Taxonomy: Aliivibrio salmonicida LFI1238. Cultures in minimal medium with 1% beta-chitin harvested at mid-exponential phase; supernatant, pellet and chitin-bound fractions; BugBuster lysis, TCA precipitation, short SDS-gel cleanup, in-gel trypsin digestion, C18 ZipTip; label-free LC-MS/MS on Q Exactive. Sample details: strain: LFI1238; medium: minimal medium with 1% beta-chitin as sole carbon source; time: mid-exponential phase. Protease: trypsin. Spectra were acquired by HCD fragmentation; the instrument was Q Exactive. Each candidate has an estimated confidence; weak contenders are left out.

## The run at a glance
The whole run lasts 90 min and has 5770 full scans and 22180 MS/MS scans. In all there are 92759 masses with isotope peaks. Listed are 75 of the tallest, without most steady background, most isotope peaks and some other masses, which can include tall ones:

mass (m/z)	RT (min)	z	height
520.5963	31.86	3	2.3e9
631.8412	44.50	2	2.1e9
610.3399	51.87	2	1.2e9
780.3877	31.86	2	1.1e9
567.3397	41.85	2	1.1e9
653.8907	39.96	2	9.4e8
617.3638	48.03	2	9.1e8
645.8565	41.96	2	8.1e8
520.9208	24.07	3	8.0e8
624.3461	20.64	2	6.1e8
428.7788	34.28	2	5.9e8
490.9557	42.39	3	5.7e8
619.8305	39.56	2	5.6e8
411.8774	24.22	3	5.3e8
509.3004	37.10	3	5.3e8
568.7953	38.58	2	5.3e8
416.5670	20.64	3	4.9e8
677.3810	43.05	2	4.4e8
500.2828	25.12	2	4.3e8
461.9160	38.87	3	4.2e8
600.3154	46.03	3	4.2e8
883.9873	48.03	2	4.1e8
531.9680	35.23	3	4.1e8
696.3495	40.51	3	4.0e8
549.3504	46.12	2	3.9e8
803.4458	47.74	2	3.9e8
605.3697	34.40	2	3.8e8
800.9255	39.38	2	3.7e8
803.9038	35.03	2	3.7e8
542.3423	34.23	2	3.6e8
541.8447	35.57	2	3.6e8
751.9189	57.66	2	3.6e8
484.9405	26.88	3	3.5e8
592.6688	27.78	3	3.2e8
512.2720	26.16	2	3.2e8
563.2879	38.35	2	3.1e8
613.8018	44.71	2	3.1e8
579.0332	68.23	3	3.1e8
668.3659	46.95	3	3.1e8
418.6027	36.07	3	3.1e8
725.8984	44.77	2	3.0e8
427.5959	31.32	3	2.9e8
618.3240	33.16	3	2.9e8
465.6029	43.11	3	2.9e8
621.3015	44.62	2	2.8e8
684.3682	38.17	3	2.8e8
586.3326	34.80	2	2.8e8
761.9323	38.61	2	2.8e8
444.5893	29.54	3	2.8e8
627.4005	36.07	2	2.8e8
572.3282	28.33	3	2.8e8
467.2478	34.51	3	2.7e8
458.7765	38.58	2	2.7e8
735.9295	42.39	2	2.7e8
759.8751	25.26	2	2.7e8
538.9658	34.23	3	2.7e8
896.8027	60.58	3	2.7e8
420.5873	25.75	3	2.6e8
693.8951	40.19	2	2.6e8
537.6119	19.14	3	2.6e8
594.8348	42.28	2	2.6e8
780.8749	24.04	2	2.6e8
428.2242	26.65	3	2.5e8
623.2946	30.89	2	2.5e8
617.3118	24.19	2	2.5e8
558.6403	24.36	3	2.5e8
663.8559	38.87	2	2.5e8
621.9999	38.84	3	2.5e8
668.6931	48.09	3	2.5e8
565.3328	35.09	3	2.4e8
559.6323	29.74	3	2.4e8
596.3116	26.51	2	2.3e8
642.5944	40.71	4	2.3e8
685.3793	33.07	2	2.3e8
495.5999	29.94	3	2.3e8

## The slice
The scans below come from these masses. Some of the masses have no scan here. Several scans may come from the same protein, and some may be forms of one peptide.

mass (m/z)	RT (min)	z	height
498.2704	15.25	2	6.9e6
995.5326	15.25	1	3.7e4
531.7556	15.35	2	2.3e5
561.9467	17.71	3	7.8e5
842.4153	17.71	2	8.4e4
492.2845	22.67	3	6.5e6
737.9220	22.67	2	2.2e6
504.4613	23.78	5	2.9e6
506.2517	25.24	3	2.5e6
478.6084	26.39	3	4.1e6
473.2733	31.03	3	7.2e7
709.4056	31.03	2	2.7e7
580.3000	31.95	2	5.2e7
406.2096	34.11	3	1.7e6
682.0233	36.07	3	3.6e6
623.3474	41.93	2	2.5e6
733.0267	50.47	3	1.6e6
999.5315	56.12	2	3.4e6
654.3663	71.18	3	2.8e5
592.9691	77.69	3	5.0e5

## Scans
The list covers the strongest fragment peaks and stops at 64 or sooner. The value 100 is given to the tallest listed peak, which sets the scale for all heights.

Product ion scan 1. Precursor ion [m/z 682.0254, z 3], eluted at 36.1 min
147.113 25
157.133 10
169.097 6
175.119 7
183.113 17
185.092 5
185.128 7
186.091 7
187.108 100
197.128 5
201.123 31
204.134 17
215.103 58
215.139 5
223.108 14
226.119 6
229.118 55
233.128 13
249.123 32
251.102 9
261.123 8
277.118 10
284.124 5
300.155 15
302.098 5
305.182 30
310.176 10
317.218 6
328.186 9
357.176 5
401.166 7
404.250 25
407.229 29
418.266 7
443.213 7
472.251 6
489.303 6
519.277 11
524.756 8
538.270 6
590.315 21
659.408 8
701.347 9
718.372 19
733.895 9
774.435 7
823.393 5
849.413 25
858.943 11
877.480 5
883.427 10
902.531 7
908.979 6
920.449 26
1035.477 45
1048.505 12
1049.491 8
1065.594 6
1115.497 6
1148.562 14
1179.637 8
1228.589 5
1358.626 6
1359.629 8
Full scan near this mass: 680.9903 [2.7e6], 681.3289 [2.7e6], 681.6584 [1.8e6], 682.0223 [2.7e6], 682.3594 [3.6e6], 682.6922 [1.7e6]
Peaks accounted for:
m/z 147.11: y1
m/z 204.13: y2
m/z 305.18: y3
m/z 418.27: y4
m/z 489.30: y5
m/z 659.41: y7
m/z 774.44: y8
m/z 902.53: y9
m/z 1065.59: y10
m/z 1179.64: y11
m/z 733.90: y14^2+
m/z 858.94: y16^2+
m/z 229.12: b2
m/z 328.19: b3
m/z 187.11: y2-NH3
m/z 310.18: b3-H2O
m/z 201.12: a2
m/z 357.18: internal DGLA
Sequences that fit:
#1 IDVSYSSLNYKDGLAITGK, near certain, 99%
Source protein: Zinc-binding alcohol dehydrogenase (VSAL_I2972, B6EGU0)
Probably mixed in: DVIDAMQADSGIK, 2+, precursor 681.83. Ions: b2 215.10, y3 317.22, y4 404.25, b4 443.21, y5 519.28, y6 590.32, y7 718.37, y8 849.41, y9 920.45, y10 1035.48, y11 1148.56

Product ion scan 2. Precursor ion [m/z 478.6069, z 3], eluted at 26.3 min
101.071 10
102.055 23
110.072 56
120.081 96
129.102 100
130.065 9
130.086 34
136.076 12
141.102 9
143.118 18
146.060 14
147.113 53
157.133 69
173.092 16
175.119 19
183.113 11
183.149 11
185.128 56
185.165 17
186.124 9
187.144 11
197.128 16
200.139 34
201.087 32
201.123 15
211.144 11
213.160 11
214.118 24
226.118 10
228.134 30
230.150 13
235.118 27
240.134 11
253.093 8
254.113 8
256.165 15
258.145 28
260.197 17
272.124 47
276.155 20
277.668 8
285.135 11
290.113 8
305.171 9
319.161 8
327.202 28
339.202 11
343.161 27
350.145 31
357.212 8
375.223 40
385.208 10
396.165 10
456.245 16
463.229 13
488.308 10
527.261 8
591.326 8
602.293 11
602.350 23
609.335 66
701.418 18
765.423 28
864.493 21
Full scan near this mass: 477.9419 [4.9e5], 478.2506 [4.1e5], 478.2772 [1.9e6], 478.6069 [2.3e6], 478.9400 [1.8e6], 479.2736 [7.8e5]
Peaks accounted for:
m/z 147.11: y1
m/z 276.16: y2
m/z 375.22: y3
m/z 488.31: y4
m/z 602.35: y5
m/z 701.42: y6
m/z 230.15: b2
m/z 129.10: y1-H2O
m/z 130.09: y1-NH3
m/z 258.15: y2-H2O
m/z 357.21: y3-H2O
m/z 602.29: b5-H2O
m/z 102.06: immonium E
Sequences that fit:
#1 TKSW[Oxidation]TLVNIVEK, likely, 70%
Source protein: Small ribosomal subunit protein uS17 (rpsQ, B6EPT4), if the peptide is right

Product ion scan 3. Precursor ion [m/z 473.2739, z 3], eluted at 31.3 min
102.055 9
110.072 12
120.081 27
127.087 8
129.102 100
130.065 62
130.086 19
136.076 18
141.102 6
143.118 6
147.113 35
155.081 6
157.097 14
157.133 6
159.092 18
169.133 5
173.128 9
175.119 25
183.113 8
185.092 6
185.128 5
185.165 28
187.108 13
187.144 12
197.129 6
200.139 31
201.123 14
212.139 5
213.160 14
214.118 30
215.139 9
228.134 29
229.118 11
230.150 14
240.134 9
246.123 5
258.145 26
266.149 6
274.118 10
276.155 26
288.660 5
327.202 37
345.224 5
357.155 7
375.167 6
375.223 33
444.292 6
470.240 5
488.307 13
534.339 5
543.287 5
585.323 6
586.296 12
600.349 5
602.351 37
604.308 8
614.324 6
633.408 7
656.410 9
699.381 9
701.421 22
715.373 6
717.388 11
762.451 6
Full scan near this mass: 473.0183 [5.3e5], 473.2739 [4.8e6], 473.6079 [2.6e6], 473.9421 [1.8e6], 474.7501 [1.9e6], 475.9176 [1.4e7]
Peaks accounted for:
m/z 147.11: y1
m/z 276.16: y2
m/z 375.22: y3
m/z 488.31: y4
m/z 602.35: y5
m/z 701.42: y6
m/z 230.15: b2
m/z 604.31: b5
m/z 717.39: b6
m/z 129.10: y1-H2O
m/z 130.09: y1-NH3
m/z 258.15: y2-H2O
m/z 585.32: y5-NH3
m/z 212.14: b2-H2O
m/z 586.30: b5-H2O
m/z 699.38: b6-H2O
m/z 327.20: internal LVN
m/z 357.16: internal SWT-H2O
m/z 375.17: internal SWT
m/z 102.06: immonium E
Sequences that fit:
#1 TKSWTLVNIVEK, near certain, 99%
Source protein: Small ribosomal subunit protein uS17 (rpsQ, B6EPT4)

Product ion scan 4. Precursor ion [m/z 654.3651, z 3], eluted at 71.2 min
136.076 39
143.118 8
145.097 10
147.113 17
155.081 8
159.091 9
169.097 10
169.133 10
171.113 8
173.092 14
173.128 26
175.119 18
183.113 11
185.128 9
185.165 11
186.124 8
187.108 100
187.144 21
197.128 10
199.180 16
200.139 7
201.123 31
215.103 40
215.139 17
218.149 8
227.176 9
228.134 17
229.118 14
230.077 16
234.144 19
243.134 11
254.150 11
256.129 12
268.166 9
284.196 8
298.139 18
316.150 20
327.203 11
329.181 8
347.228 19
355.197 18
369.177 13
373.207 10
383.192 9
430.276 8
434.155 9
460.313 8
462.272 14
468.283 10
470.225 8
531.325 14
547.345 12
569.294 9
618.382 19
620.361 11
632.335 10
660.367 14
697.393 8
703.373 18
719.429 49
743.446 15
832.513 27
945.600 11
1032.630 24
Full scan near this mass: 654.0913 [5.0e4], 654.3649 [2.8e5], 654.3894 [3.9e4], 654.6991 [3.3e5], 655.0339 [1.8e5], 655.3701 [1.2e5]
Peaks accounted for:
m/z 147.11: y1
m/z 234.14: y2
m/z 347.23: y3
m/z 460.31: y4
m/z 547.35: y5
m/z 618.38: y6
m/z 719.43: y7
m/z 832.51: y8
m/z 945.60: y9
m/z 1032.63: y10
m/z 215.10: b2
m/z 316.15: b3
m/z 298.14: b3-H2O
m/z 369.18: b4-H2O
m/z 470.23: b5-H2O
m/z 569.29: b6-H2O
m/z 187.11: a2
m/z 145.10: internal TA-CO
m/z 155.08: internal TA-H2O
m/z 173.09: internal TA
m/z 173.13: internal VT-CO
m/z 183.11: internal VT-H2O
m/z 199.18: internal LI-CO
m/z 200.14: internal NI-CO
m/z 201.12: internal VT
m/z 227.18: internal LI
m/z 228.13: internal NI
m/z 230.08: internal DN
m/z 373.21: internal VTAT
Sequences that fit:
#1 DVTATVDNISLITASILSK, near certain, 99%
Source protein: Thymidine phosphorylase (deoA, B6ENG4)
Probably mixed in: TINLGNEEGIINVLEEDVETAALR, 4+, precursor 653.84. Ions: y1 175.12, b2 215.14, b3 329.18, y4 430.28, y5 531.33, y6 660.37

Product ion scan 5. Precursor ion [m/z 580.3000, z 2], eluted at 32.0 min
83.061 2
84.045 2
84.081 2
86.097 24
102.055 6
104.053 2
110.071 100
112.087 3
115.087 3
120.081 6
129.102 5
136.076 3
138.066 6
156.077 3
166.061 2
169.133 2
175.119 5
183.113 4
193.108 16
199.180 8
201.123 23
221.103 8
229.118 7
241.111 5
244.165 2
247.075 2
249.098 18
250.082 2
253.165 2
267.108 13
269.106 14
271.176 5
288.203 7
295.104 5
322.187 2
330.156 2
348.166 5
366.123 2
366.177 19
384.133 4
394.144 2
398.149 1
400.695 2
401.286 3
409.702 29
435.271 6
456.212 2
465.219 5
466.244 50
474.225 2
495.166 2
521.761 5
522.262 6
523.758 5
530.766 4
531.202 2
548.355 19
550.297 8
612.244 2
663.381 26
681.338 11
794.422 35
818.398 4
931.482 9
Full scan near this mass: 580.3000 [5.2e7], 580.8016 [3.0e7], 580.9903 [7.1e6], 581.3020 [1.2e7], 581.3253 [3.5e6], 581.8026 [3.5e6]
Peaks accounted for:
m/z 288.20: y2
m/z 401.29: y3
m/z 548.36: y4
m/z 663.38: y5
m/z 794.42: y6
m/z 931.48: y7
m/z 466.24: y7^2+
m/z 530.77: y8^2+
m/z 229.12: b2
m/z 366.18: b3
m/z 612.24: b5
m/z 271.18: y2-NH3
m/z 521.76: y8-H2O^2+
m/z 348.17: b3-H2O
m/z 201.12: a2
m/z 241.11: internal HM-CO
m/z 247.08: internal MD
m/z 249.10: internal EH-H2O
m/z 267.11: internal EH
m/z 269.11: internal HM
m/z 384.13: internal HMD
m/z 394.14: internal MDF
m/z 398.15: internal EHM
m/z 531.20: internal HMDF
m/z 84.05: immonium E-H2O
m/z 86.10: immonium L/I
m/z 102.06: immonium E
m/z 104.05: immonium M
m/z 110.07: immonium H
m/z 112.09: immonium R-NH3
m/z 120.08: immonium F
m/z 522.26: y8-H2O^2+ isotope
Sequences that fit:
#1 VEHMDFIRI, near certain, 99%
Source protein: Large ribosomal subunit protein bL25 (rplY, B6EI32)

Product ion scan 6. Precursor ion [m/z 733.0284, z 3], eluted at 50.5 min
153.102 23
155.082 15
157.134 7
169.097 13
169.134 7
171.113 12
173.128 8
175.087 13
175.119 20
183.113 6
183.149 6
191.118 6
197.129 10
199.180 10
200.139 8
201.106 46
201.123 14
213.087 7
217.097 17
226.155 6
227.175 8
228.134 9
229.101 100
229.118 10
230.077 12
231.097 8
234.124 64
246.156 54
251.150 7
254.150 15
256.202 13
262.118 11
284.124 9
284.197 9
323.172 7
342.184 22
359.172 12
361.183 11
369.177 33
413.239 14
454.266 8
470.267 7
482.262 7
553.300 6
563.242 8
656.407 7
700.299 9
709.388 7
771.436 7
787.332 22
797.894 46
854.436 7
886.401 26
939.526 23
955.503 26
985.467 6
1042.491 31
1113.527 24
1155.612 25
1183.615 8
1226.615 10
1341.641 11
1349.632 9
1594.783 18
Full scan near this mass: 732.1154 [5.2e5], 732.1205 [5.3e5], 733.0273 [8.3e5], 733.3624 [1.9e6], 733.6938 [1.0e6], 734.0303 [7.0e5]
Peaks accounted for:
m/z 175.12: y1
m/z 246.16: y2
m/z 361.18: y3
m/z 563.24: y5
m/z 700.30: y6
m/z 787.33: y7
m/z 886.40: y8
m/z 985.47: y9
m/z 1042.49: y10
m/z 1113.53: y11
m/z 1226.62: y12
m/z 1341.64: y13
m/z 1594.78: y16
m/z 797.89: y16^2+
m/z 854.44: y17^2+
m/z 262.12: b2
m/z 359.17: b3
m/z 234.12: a2
m/z 228.13: internal AGV
m/z 254.15: internal PGV
m/z 342.18: internal PMI
m/z 369.18: internal PGVD
m/z 482.26: internal PGVDL
m/z 553.30: internal PGVDLA
Sequences that fit:
#1 NFPMIPGVDLAGVVSHSDDAR, near certain, 99%
Source protein: Zinc-binding alcohol dehydrogenase (VSAL_I2972, B6EGU0)

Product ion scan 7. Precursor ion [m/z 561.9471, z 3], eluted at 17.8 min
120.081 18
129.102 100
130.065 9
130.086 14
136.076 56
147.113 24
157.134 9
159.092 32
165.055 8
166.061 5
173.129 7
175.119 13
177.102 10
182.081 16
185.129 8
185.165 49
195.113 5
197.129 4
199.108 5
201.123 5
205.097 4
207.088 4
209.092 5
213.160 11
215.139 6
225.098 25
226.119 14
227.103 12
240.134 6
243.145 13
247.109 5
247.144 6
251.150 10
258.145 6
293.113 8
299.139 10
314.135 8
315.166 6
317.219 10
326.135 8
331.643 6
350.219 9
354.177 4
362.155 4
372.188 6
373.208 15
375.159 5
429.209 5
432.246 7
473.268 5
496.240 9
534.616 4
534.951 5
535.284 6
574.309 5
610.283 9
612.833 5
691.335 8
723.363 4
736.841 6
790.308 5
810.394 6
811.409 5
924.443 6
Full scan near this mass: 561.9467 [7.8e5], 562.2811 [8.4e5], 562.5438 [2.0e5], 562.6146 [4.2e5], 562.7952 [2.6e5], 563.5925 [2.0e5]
Peaks accounted for:
m/z 182.08: y1
m/z 496.24: y4
m/z 610.28: y5
m/z 723.36: y6
m/z 810.39: y7
m/z 924.44: y8
m/z 213.16: b2
m/z 350.22: b3
m/z 574.31: b5
m/z 293.11: y2-H2O
m/z 429.21: b7-NH3^2+
m/z 185.17: a2
m/z 315.17: internal NSL
m/z 362.16: internal HSH
m/z 136.08: immonium Y
m/z 159.09: immonium W
Sequences that fit:
#1 VLHSHWNSLNKGEY, near certain, 99%
Source protein: Plasmid partition protein (parA, B6EPZ3)

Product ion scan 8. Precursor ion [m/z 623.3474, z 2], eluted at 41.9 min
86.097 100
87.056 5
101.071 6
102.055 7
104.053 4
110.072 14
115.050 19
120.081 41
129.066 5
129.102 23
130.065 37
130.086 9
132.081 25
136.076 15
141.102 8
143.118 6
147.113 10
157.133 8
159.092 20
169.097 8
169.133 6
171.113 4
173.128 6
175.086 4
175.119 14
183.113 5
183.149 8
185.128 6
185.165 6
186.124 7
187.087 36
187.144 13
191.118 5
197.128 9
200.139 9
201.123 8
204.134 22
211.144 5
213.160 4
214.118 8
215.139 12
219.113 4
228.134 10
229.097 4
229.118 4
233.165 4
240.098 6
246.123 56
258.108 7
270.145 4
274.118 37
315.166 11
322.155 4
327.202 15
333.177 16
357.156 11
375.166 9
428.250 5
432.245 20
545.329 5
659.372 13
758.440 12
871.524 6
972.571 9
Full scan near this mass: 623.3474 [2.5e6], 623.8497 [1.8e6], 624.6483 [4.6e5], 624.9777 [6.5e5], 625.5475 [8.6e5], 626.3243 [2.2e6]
Peaks accounted for:
m/z 147.11: y1
m/z 333.18: y2
m/z 432.25: y3
m/z 545.33: y4
m/z 659.37: y5
m/z 758.44: y6
m/z 871.52: y7
m/z 972.57: y8
m/z 274.12: b2
m/z 375.17: b3
m/z 129.10: y1-H2O
m/z 130.09: y1-NH3
m/z 315.17: y2-H2O
m/z 357.16: b3-H2O
m/z 246.12: a2
m/z 185.17: internal LV-CO
m/z 186.12: internal VN-CO
m/z 187.14: internal TL-CO
m/z 197.13: internal TL-H2O
m/z 200.14: internal NI-CO
m/z 213.16: internal LV
m/z 214.12: internal VN
m/z 215.14: internal TL
m/z 228.13: internal NI
m/z 327.20: internal LVN
m/z 428.25: internal TLVN
m/z 86.10: immonium L/I
m/z 87.06: immonium N
m/z 159.09: immonium W
Sequences that fit:
#1 SWTLVNIVE[Carbamidomethyl]K, likely, 70%
#2 SWTLVNIVEK[Carbamidomethyl], long shot, 5%
Source protein: Small ribosomal subunit protein uS17 (rpsQ, B6EPT4), if the peptide is right

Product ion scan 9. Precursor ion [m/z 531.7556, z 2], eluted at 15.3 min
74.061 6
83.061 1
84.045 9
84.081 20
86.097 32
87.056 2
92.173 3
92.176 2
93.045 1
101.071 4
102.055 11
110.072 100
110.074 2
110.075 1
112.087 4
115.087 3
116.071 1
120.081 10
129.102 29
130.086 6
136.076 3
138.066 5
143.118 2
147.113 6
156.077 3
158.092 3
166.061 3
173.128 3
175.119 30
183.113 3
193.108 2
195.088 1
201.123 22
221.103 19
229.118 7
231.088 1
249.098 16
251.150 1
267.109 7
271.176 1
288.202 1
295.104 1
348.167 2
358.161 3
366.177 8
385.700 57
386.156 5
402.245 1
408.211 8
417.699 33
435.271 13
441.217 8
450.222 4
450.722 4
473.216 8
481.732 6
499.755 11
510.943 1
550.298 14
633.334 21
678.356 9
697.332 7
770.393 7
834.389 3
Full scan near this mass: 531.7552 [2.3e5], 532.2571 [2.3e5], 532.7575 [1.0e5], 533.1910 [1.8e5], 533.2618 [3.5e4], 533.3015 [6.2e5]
Compared with scan 5, the neutral mass is about 97.09 Da lighter. The peaks in common include scan 5's b2 and b3. Moved by the same mass, divided by the ion's charge: that scan's y6 to 697.33 (y5 here), y7 to 834.39 (y6 here), y7^2+ to 417.70 (y6^2+ here).
Peaks accounted for:
m/z 175.12: y1
m/z 288.20: y2
m/z 435.27: y3
m/z 550.30: y4
m/z 697.33: y5
m/z 834.39: y6
m/z 417.70: y6^2+
m/z 229.12: b2
m/z 366.18: b3
m/z 158.09: y1-NH3
m/z 271.18: y2-NH3
m/z 633.33: y5-CH4SO
m/z 770.39: y6-CH4SO
m/z 385.70: y6-CH4SO^2+
m/z 473.22: y7-H2O^2+
m/z 348.17: b3-H2O
m/z 201.12: a2
m/z 499.76: precursor-CH4SO^2+
m/z 249.10: internal EH-H2O
m/z 267.11: internal EH
m/z 84.05: immonium E-H2O
m/z 86.10: immonium L/I
m/z 102.06: immonium E
m/z 110.07: immonium H
m/z 112.09: immonium R-NH3
m/z 120.08: immonium F
Sequences that fit:
#1 VEHM[Oxidation]DFIR, near certain, 99%
Source protein: Large ribosomal subunit protein bL25 (rplY, B6EI32)

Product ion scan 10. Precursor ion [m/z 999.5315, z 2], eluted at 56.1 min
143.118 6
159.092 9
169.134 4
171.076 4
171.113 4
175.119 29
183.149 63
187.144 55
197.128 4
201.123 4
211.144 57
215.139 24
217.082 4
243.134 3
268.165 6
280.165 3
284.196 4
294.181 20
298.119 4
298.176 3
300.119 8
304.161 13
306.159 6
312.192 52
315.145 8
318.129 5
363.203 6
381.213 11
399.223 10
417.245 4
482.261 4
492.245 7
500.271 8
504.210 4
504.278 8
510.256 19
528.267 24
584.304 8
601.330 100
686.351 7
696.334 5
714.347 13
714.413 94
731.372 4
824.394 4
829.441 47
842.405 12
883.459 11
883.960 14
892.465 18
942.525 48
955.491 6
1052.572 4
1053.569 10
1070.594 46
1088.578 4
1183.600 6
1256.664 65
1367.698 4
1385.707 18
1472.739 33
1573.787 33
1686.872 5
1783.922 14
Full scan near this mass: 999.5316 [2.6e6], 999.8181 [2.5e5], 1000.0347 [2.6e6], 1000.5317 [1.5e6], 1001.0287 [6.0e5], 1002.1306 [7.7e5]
Peaks accounted for:
m/z 175.12: y1
m/z 304.16: y2
m/z 417.25: y3
m/z 504.28: y4
m/z 601.33: y5
m/z 714.41: y6
m/z 829.44: y7
m/z 942.53: y8
m/z 1070.59: y9
m/z 1256.66: y10
m/z 1385.71: y11
m/z 1472.74: y12
m/z 1573.79: y13
m/z 1686.87: y14
m/z 1783.92: y15
m/z 892.47: y15^2+
m/z 215.14: b2
m/z 312.19: b3
m/z 584.30: y5-NH3
m/z 1052.57: y9-H2O
m/z 1367.70: y11-H2O
m/z 883.46: y15-H2O^2+
m/z 883.96: y15-NH3^2+
m/z 197.13: b2-H2O
m/z 294.18: b3-H2O
m/z 187.14: a2
m/z 284.20: a3
m/z 183.15: internal IP-CO
m/z 201.12: internal SI
m/z 211.14: internal IP
m/z 217.08: internal SE
m/z 243.13: internal IE
m/z 280.17: internal LPS-H2O
m/z 298.18: internal LPS
m/z 300.12: internal TSE-H2O
m/z 315.15: internal WQ
m/z 318.13: internal TSE
m/z 399.22: internal PLTS
m/z 504.21: internal TSEW
m/z 528.27: internal PLTSE
m/z 714.35: internal PLTSEW
m/z 159.09: immonium W
Sequences that fit:
#1 TIPLTSEWQLDLPSIER, near certain, 99%
Source protein: Histidinol-phosphate aminotransferase (hisC, B6EJ89)

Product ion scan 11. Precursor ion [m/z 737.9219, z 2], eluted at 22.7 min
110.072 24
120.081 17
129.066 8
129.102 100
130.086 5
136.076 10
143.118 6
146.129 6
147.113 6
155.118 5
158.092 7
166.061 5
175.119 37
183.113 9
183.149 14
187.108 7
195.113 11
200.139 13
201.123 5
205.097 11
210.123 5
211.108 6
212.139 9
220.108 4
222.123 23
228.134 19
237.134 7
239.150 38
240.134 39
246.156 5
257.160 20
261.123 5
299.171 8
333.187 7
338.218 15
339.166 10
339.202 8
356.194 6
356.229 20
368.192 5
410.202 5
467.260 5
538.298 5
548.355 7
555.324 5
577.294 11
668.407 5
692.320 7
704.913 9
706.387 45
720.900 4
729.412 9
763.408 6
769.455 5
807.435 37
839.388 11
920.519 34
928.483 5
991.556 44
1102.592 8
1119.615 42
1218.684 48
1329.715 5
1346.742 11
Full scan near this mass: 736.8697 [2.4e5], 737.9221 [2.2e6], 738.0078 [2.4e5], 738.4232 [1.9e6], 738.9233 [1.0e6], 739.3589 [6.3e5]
Peaks accounted for:
m/z 175.12: y1
m/z 246.16: y2
m/z 333.19: y3
m/z 706.39: y6
m/z 807.44: y7
m/z 920.52: y8
m/z 991.56: y9
m/z 1119.62: y10
m/z 1218.68: y11
m/z 1346.74: y12
m/z 257.16: b2
m/z 356.23: b3
m/z 555.32: b5
m/z 668.41: b6
m/z 769.46: b7
m/z 158.09: y1-NH3
m/z 1102.59: y10-NH3
m/z 1329.72: y12-NH3
m/z 239.15: b2-H2O
m/z 240.13: b2-NH3
m/z 338.22: b3-H2O
m/z 339.20: b3-NH3
m/z 467.26: b4-NH3
m/z 538.30: b5-NH3
m/z 729.41: precursor-NH3^2+
m/z 183.11: internal LS-H2O
m/z 200.14: internal QV-CO
m/z 201.12: internal LS
m/z 228.13: internal QV
m/z 261.12: internal PY
m/z 299.17: internal VQA
m/z 356.19: internal QVQ
m/z 136.08: immonium Y
Sequences that fit:
#1 KQVQALTPYLSAR, near certain, 99%
Source protein: Histidinol-phosphate aminotransferase (hisC, B6EJ89)

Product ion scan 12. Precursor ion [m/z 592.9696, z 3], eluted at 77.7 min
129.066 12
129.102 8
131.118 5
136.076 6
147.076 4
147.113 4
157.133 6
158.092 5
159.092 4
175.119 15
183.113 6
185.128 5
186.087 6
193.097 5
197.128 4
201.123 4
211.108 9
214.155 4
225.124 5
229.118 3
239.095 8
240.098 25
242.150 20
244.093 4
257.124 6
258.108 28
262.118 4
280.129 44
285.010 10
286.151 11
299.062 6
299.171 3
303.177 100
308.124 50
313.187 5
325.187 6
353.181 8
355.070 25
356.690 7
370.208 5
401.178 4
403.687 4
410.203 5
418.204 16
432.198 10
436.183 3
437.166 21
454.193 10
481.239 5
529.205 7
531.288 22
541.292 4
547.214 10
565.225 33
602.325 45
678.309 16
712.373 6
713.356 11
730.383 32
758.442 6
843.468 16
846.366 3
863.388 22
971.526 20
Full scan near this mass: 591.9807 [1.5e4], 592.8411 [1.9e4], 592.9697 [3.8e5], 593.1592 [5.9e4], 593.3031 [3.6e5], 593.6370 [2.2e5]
Peaks accounted for: no assignments
Sequences that fit: unknown

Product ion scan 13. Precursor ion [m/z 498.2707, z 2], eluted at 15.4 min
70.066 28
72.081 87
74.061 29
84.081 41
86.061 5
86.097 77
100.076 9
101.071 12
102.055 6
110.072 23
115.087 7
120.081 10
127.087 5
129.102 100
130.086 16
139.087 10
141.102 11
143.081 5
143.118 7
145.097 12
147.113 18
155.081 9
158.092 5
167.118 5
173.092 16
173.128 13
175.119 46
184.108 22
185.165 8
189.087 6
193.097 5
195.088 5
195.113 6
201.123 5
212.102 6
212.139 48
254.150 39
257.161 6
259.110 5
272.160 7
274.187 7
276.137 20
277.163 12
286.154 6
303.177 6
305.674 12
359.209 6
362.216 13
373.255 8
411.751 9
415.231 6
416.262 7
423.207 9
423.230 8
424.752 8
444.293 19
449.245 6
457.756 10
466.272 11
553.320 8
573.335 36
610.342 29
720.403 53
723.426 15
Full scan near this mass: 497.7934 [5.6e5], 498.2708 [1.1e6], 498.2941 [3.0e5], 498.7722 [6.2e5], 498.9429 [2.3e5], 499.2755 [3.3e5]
Peaks accounted for:
m/z 175.12: y1
m/z 274.19: y2
m/z 373.26: y3
m/z 444.29: y4
m/z 573.34: y5
m/z 720.40: y6
m/z 424.75: y7^2+
m/z 276.14: b2
m/z 423.21: b3
m/z 158.09: y1-NH3
m/z 257.16: y2-NH3
m/z 212.14: b2-CH4SO
m/z 259.11: b2-NH3
m/z 359.21: b3-CH4SO
m/z 466.27: precursor-CH4SO^2+
m/z 72.08: immonium V
m/z 84.08: immonium K-NH3
m/z 102.06: immonium E
m/z 120.08: immonium F
Sequences that fit:
#1 M[Oxidation]KFEAVVR, near certain, 99%
Source protein: Large ribosomal subunit protein bL25 (rplY, B6EI32)

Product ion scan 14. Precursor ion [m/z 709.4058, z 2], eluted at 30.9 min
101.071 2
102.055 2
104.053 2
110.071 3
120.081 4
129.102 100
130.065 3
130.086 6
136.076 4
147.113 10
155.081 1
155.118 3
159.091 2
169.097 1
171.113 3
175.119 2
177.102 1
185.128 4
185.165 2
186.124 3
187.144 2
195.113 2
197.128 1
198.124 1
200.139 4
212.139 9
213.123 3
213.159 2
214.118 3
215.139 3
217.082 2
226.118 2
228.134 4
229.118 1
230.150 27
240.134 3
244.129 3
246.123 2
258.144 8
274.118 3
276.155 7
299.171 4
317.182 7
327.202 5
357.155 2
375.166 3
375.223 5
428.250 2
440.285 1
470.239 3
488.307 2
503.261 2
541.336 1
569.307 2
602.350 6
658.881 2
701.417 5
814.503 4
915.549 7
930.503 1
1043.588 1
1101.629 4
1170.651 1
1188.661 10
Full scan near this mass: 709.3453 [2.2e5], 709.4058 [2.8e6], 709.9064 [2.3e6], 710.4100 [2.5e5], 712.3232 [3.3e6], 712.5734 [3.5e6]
The same neutral mass as scan 3, at another charge and at about the same time. Shared peaks include that scan's b2, y1, y2, y3, y4, y5 and y6.
Peaks accounted for:
m/z 147.11: y1
m/z 276.16: y2
m/z 375.22: y3
m/z 488.31: y4
m/z 602.35: y5
m/z 701.42: y6
m/z 814.50: y7
m/z 915.55: y8
m/z 1101.63: y9
m/z 1188.66: y10
m/z 658.88: y11^2+
m/z 230.15: b2
m/z 317.18: b3
m/z 503.26: b4
m/z 930.50: b8
m/z 1043.59: b9
m/z 129.10: y1-H2O
m/z 130.09: y1-NH3
m/z 258.14: y2-H2O
m/z 1170.65: y10-H2O
m/z 212.14: b2-H2O
m/z 213.12: b2-NH3
m/z 299.17: b3-H2O
m/z 185.17: internal LV-CO
m/z 186.12: internal VN-CO
m/z 187.14: internal TL-CO
m/z 197.13: internal TL-H2O
m/z 200.14: internal NI-CO
m/z 213.16: internal LV
m/z 214.12: internal VN
m/z 215.14: internal TL
m/z 228.13: internal NI
m/z 229.12: internal VE
m/z 246.12: internal SW-CO
m/z 274.12: internal SW
m/z 327.20: internal LVN
m/z 357.16: internal SWT-H2O
m/z 375.17: internal SWT
m/z 428.25: internal TLVN
m/z 440.29: internal LVNI
m/z 102.06: immonium E
m/z 159.09: immonium W
Sequences that fit:
#1 TKSWTLVNIVEK, near certain, 99%
Source protein: Small ribosomal subunit protein uS17 (rpsQ, B6EPT4)

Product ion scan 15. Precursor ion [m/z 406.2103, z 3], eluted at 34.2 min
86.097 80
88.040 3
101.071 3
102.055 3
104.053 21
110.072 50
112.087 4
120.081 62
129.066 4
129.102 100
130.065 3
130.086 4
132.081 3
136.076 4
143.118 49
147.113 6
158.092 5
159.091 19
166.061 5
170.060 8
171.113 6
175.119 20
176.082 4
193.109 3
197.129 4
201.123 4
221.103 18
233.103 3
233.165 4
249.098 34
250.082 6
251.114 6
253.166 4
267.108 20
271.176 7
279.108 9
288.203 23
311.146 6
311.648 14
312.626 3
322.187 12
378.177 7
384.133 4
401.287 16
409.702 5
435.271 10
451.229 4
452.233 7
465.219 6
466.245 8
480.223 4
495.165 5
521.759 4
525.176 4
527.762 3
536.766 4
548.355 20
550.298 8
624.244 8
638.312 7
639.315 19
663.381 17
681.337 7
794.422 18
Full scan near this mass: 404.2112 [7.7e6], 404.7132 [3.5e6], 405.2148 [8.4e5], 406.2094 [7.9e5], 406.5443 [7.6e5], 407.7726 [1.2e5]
Against scan 5, this peptide measures about 57.02 Da heavier. Recurring here: that scan's y2, y3, y4, y5, y6 and y7^2+.
Peaks accounted for:
m/z 288.20: y2
m/z 401.29: y3
m/z 548.36: y4
m/z 663.38: y5
m/z 794.42: y6
m/z 466.25: y7^2+
m/z 271.18: y2-NH3
m/z 521.76: y8-H2O^2+
m/z 129.10: a1
m/z 249.10: internal EH-H2O
m/z 267.11: internal EH
m/z 384.13: internal HMD
m/z 86.10: immonium L/I
m/z 88.04: immonium D
m/z 102.06: immonium E
m/z 104.05: immonium M
m/z 110.07: immonium H
m/z 112.09: immonium R-NH3
m/z 120.08: immonium F
Sequences that fit:
#1 [Carbamidomethyl]-VEHMDFIRI, toss-up, 60%
#2 VE[Carbamidomethyl]HMDFIRI, long shot, 5%
Source protein: Large ribosomal subunit protein bL25 (rplY, B6EI32), if the peptide is right

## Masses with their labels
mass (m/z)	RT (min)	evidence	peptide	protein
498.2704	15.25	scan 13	M[Oxidation]KFEAVVR	rplY
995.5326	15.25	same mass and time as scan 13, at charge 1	M[Oxidation]KFEAVVR	rplY
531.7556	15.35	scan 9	VEHM[Oxidation]DFIR	rplY
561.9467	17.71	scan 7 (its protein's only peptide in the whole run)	VLHSHWNSLNKGEY	parA (rests on one peptide)
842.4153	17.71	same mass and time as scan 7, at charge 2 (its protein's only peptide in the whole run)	VLHSHWNSLNKGEY	parA (rests on one peptide)
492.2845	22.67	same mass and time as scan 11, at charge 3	KQVQALTPYLSAR	hisC
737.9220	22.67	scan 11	KQVQALTPYLSAR	hisC
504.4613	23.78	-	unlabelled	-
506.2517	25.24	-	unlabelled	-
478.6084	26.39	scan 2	TKSW[Oxidation]TLVNIVEK (uncertain)	rpsQ, if the peptide is right
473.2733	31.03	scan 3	TKSWTLVNIVEK	rpsQ
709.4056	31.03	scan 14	TKSWTLVNIVEK	rpsQ
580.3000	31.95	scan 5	VEHMDFIRI	rplY
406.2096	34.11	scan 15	[Carbamidomethyl]-VEHMDFIRI (uncertain)	rplY, if the peptide is right
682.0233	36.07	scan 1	IDVSYSSLNYKDGLAITGK	Zinc-binding alcohol dehydrogenase (B6EGU0)
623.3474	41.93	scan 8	SWTLVNIVE[Carbamidomethyl]K (uncertain)	rpsQ, if the peptide is right
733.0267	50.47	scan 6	NFPMIPGVDLAGVVSHSDDAR	Zinc-binding alcohol dehydrogenase (B6EGU0)
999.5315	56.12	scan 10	TIPLTSEWQLDLPSIER	hisC
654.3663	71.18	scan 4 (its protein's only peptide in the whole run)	DVTATVDNISLITASILSK	deoA (rests on one peptide)
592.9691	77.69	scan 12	unlabelled	-

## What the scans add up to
- Scans 1 and 6: 2 peptides of Zinc-binding alcohol dehydrogenase (VSAL_I2972, B6EGU0). These scans cover residues 33-51 and 57-77 of its 326 residues.
- Scans 5, 9 and 13: 3 peptides of Large ribosomal subunit protein bL25 (rplY, B6EI32). These scans cover residues 1-8 and 84-92 of its 92 residues. Scan 15 may belong here too.
- Scans 10 and 11: 2 peptides of Histidinol-phosphate aminotransferase (hisC, B6EJ89). These scans cover residues 7-19 and 121-137 of its 346 residues.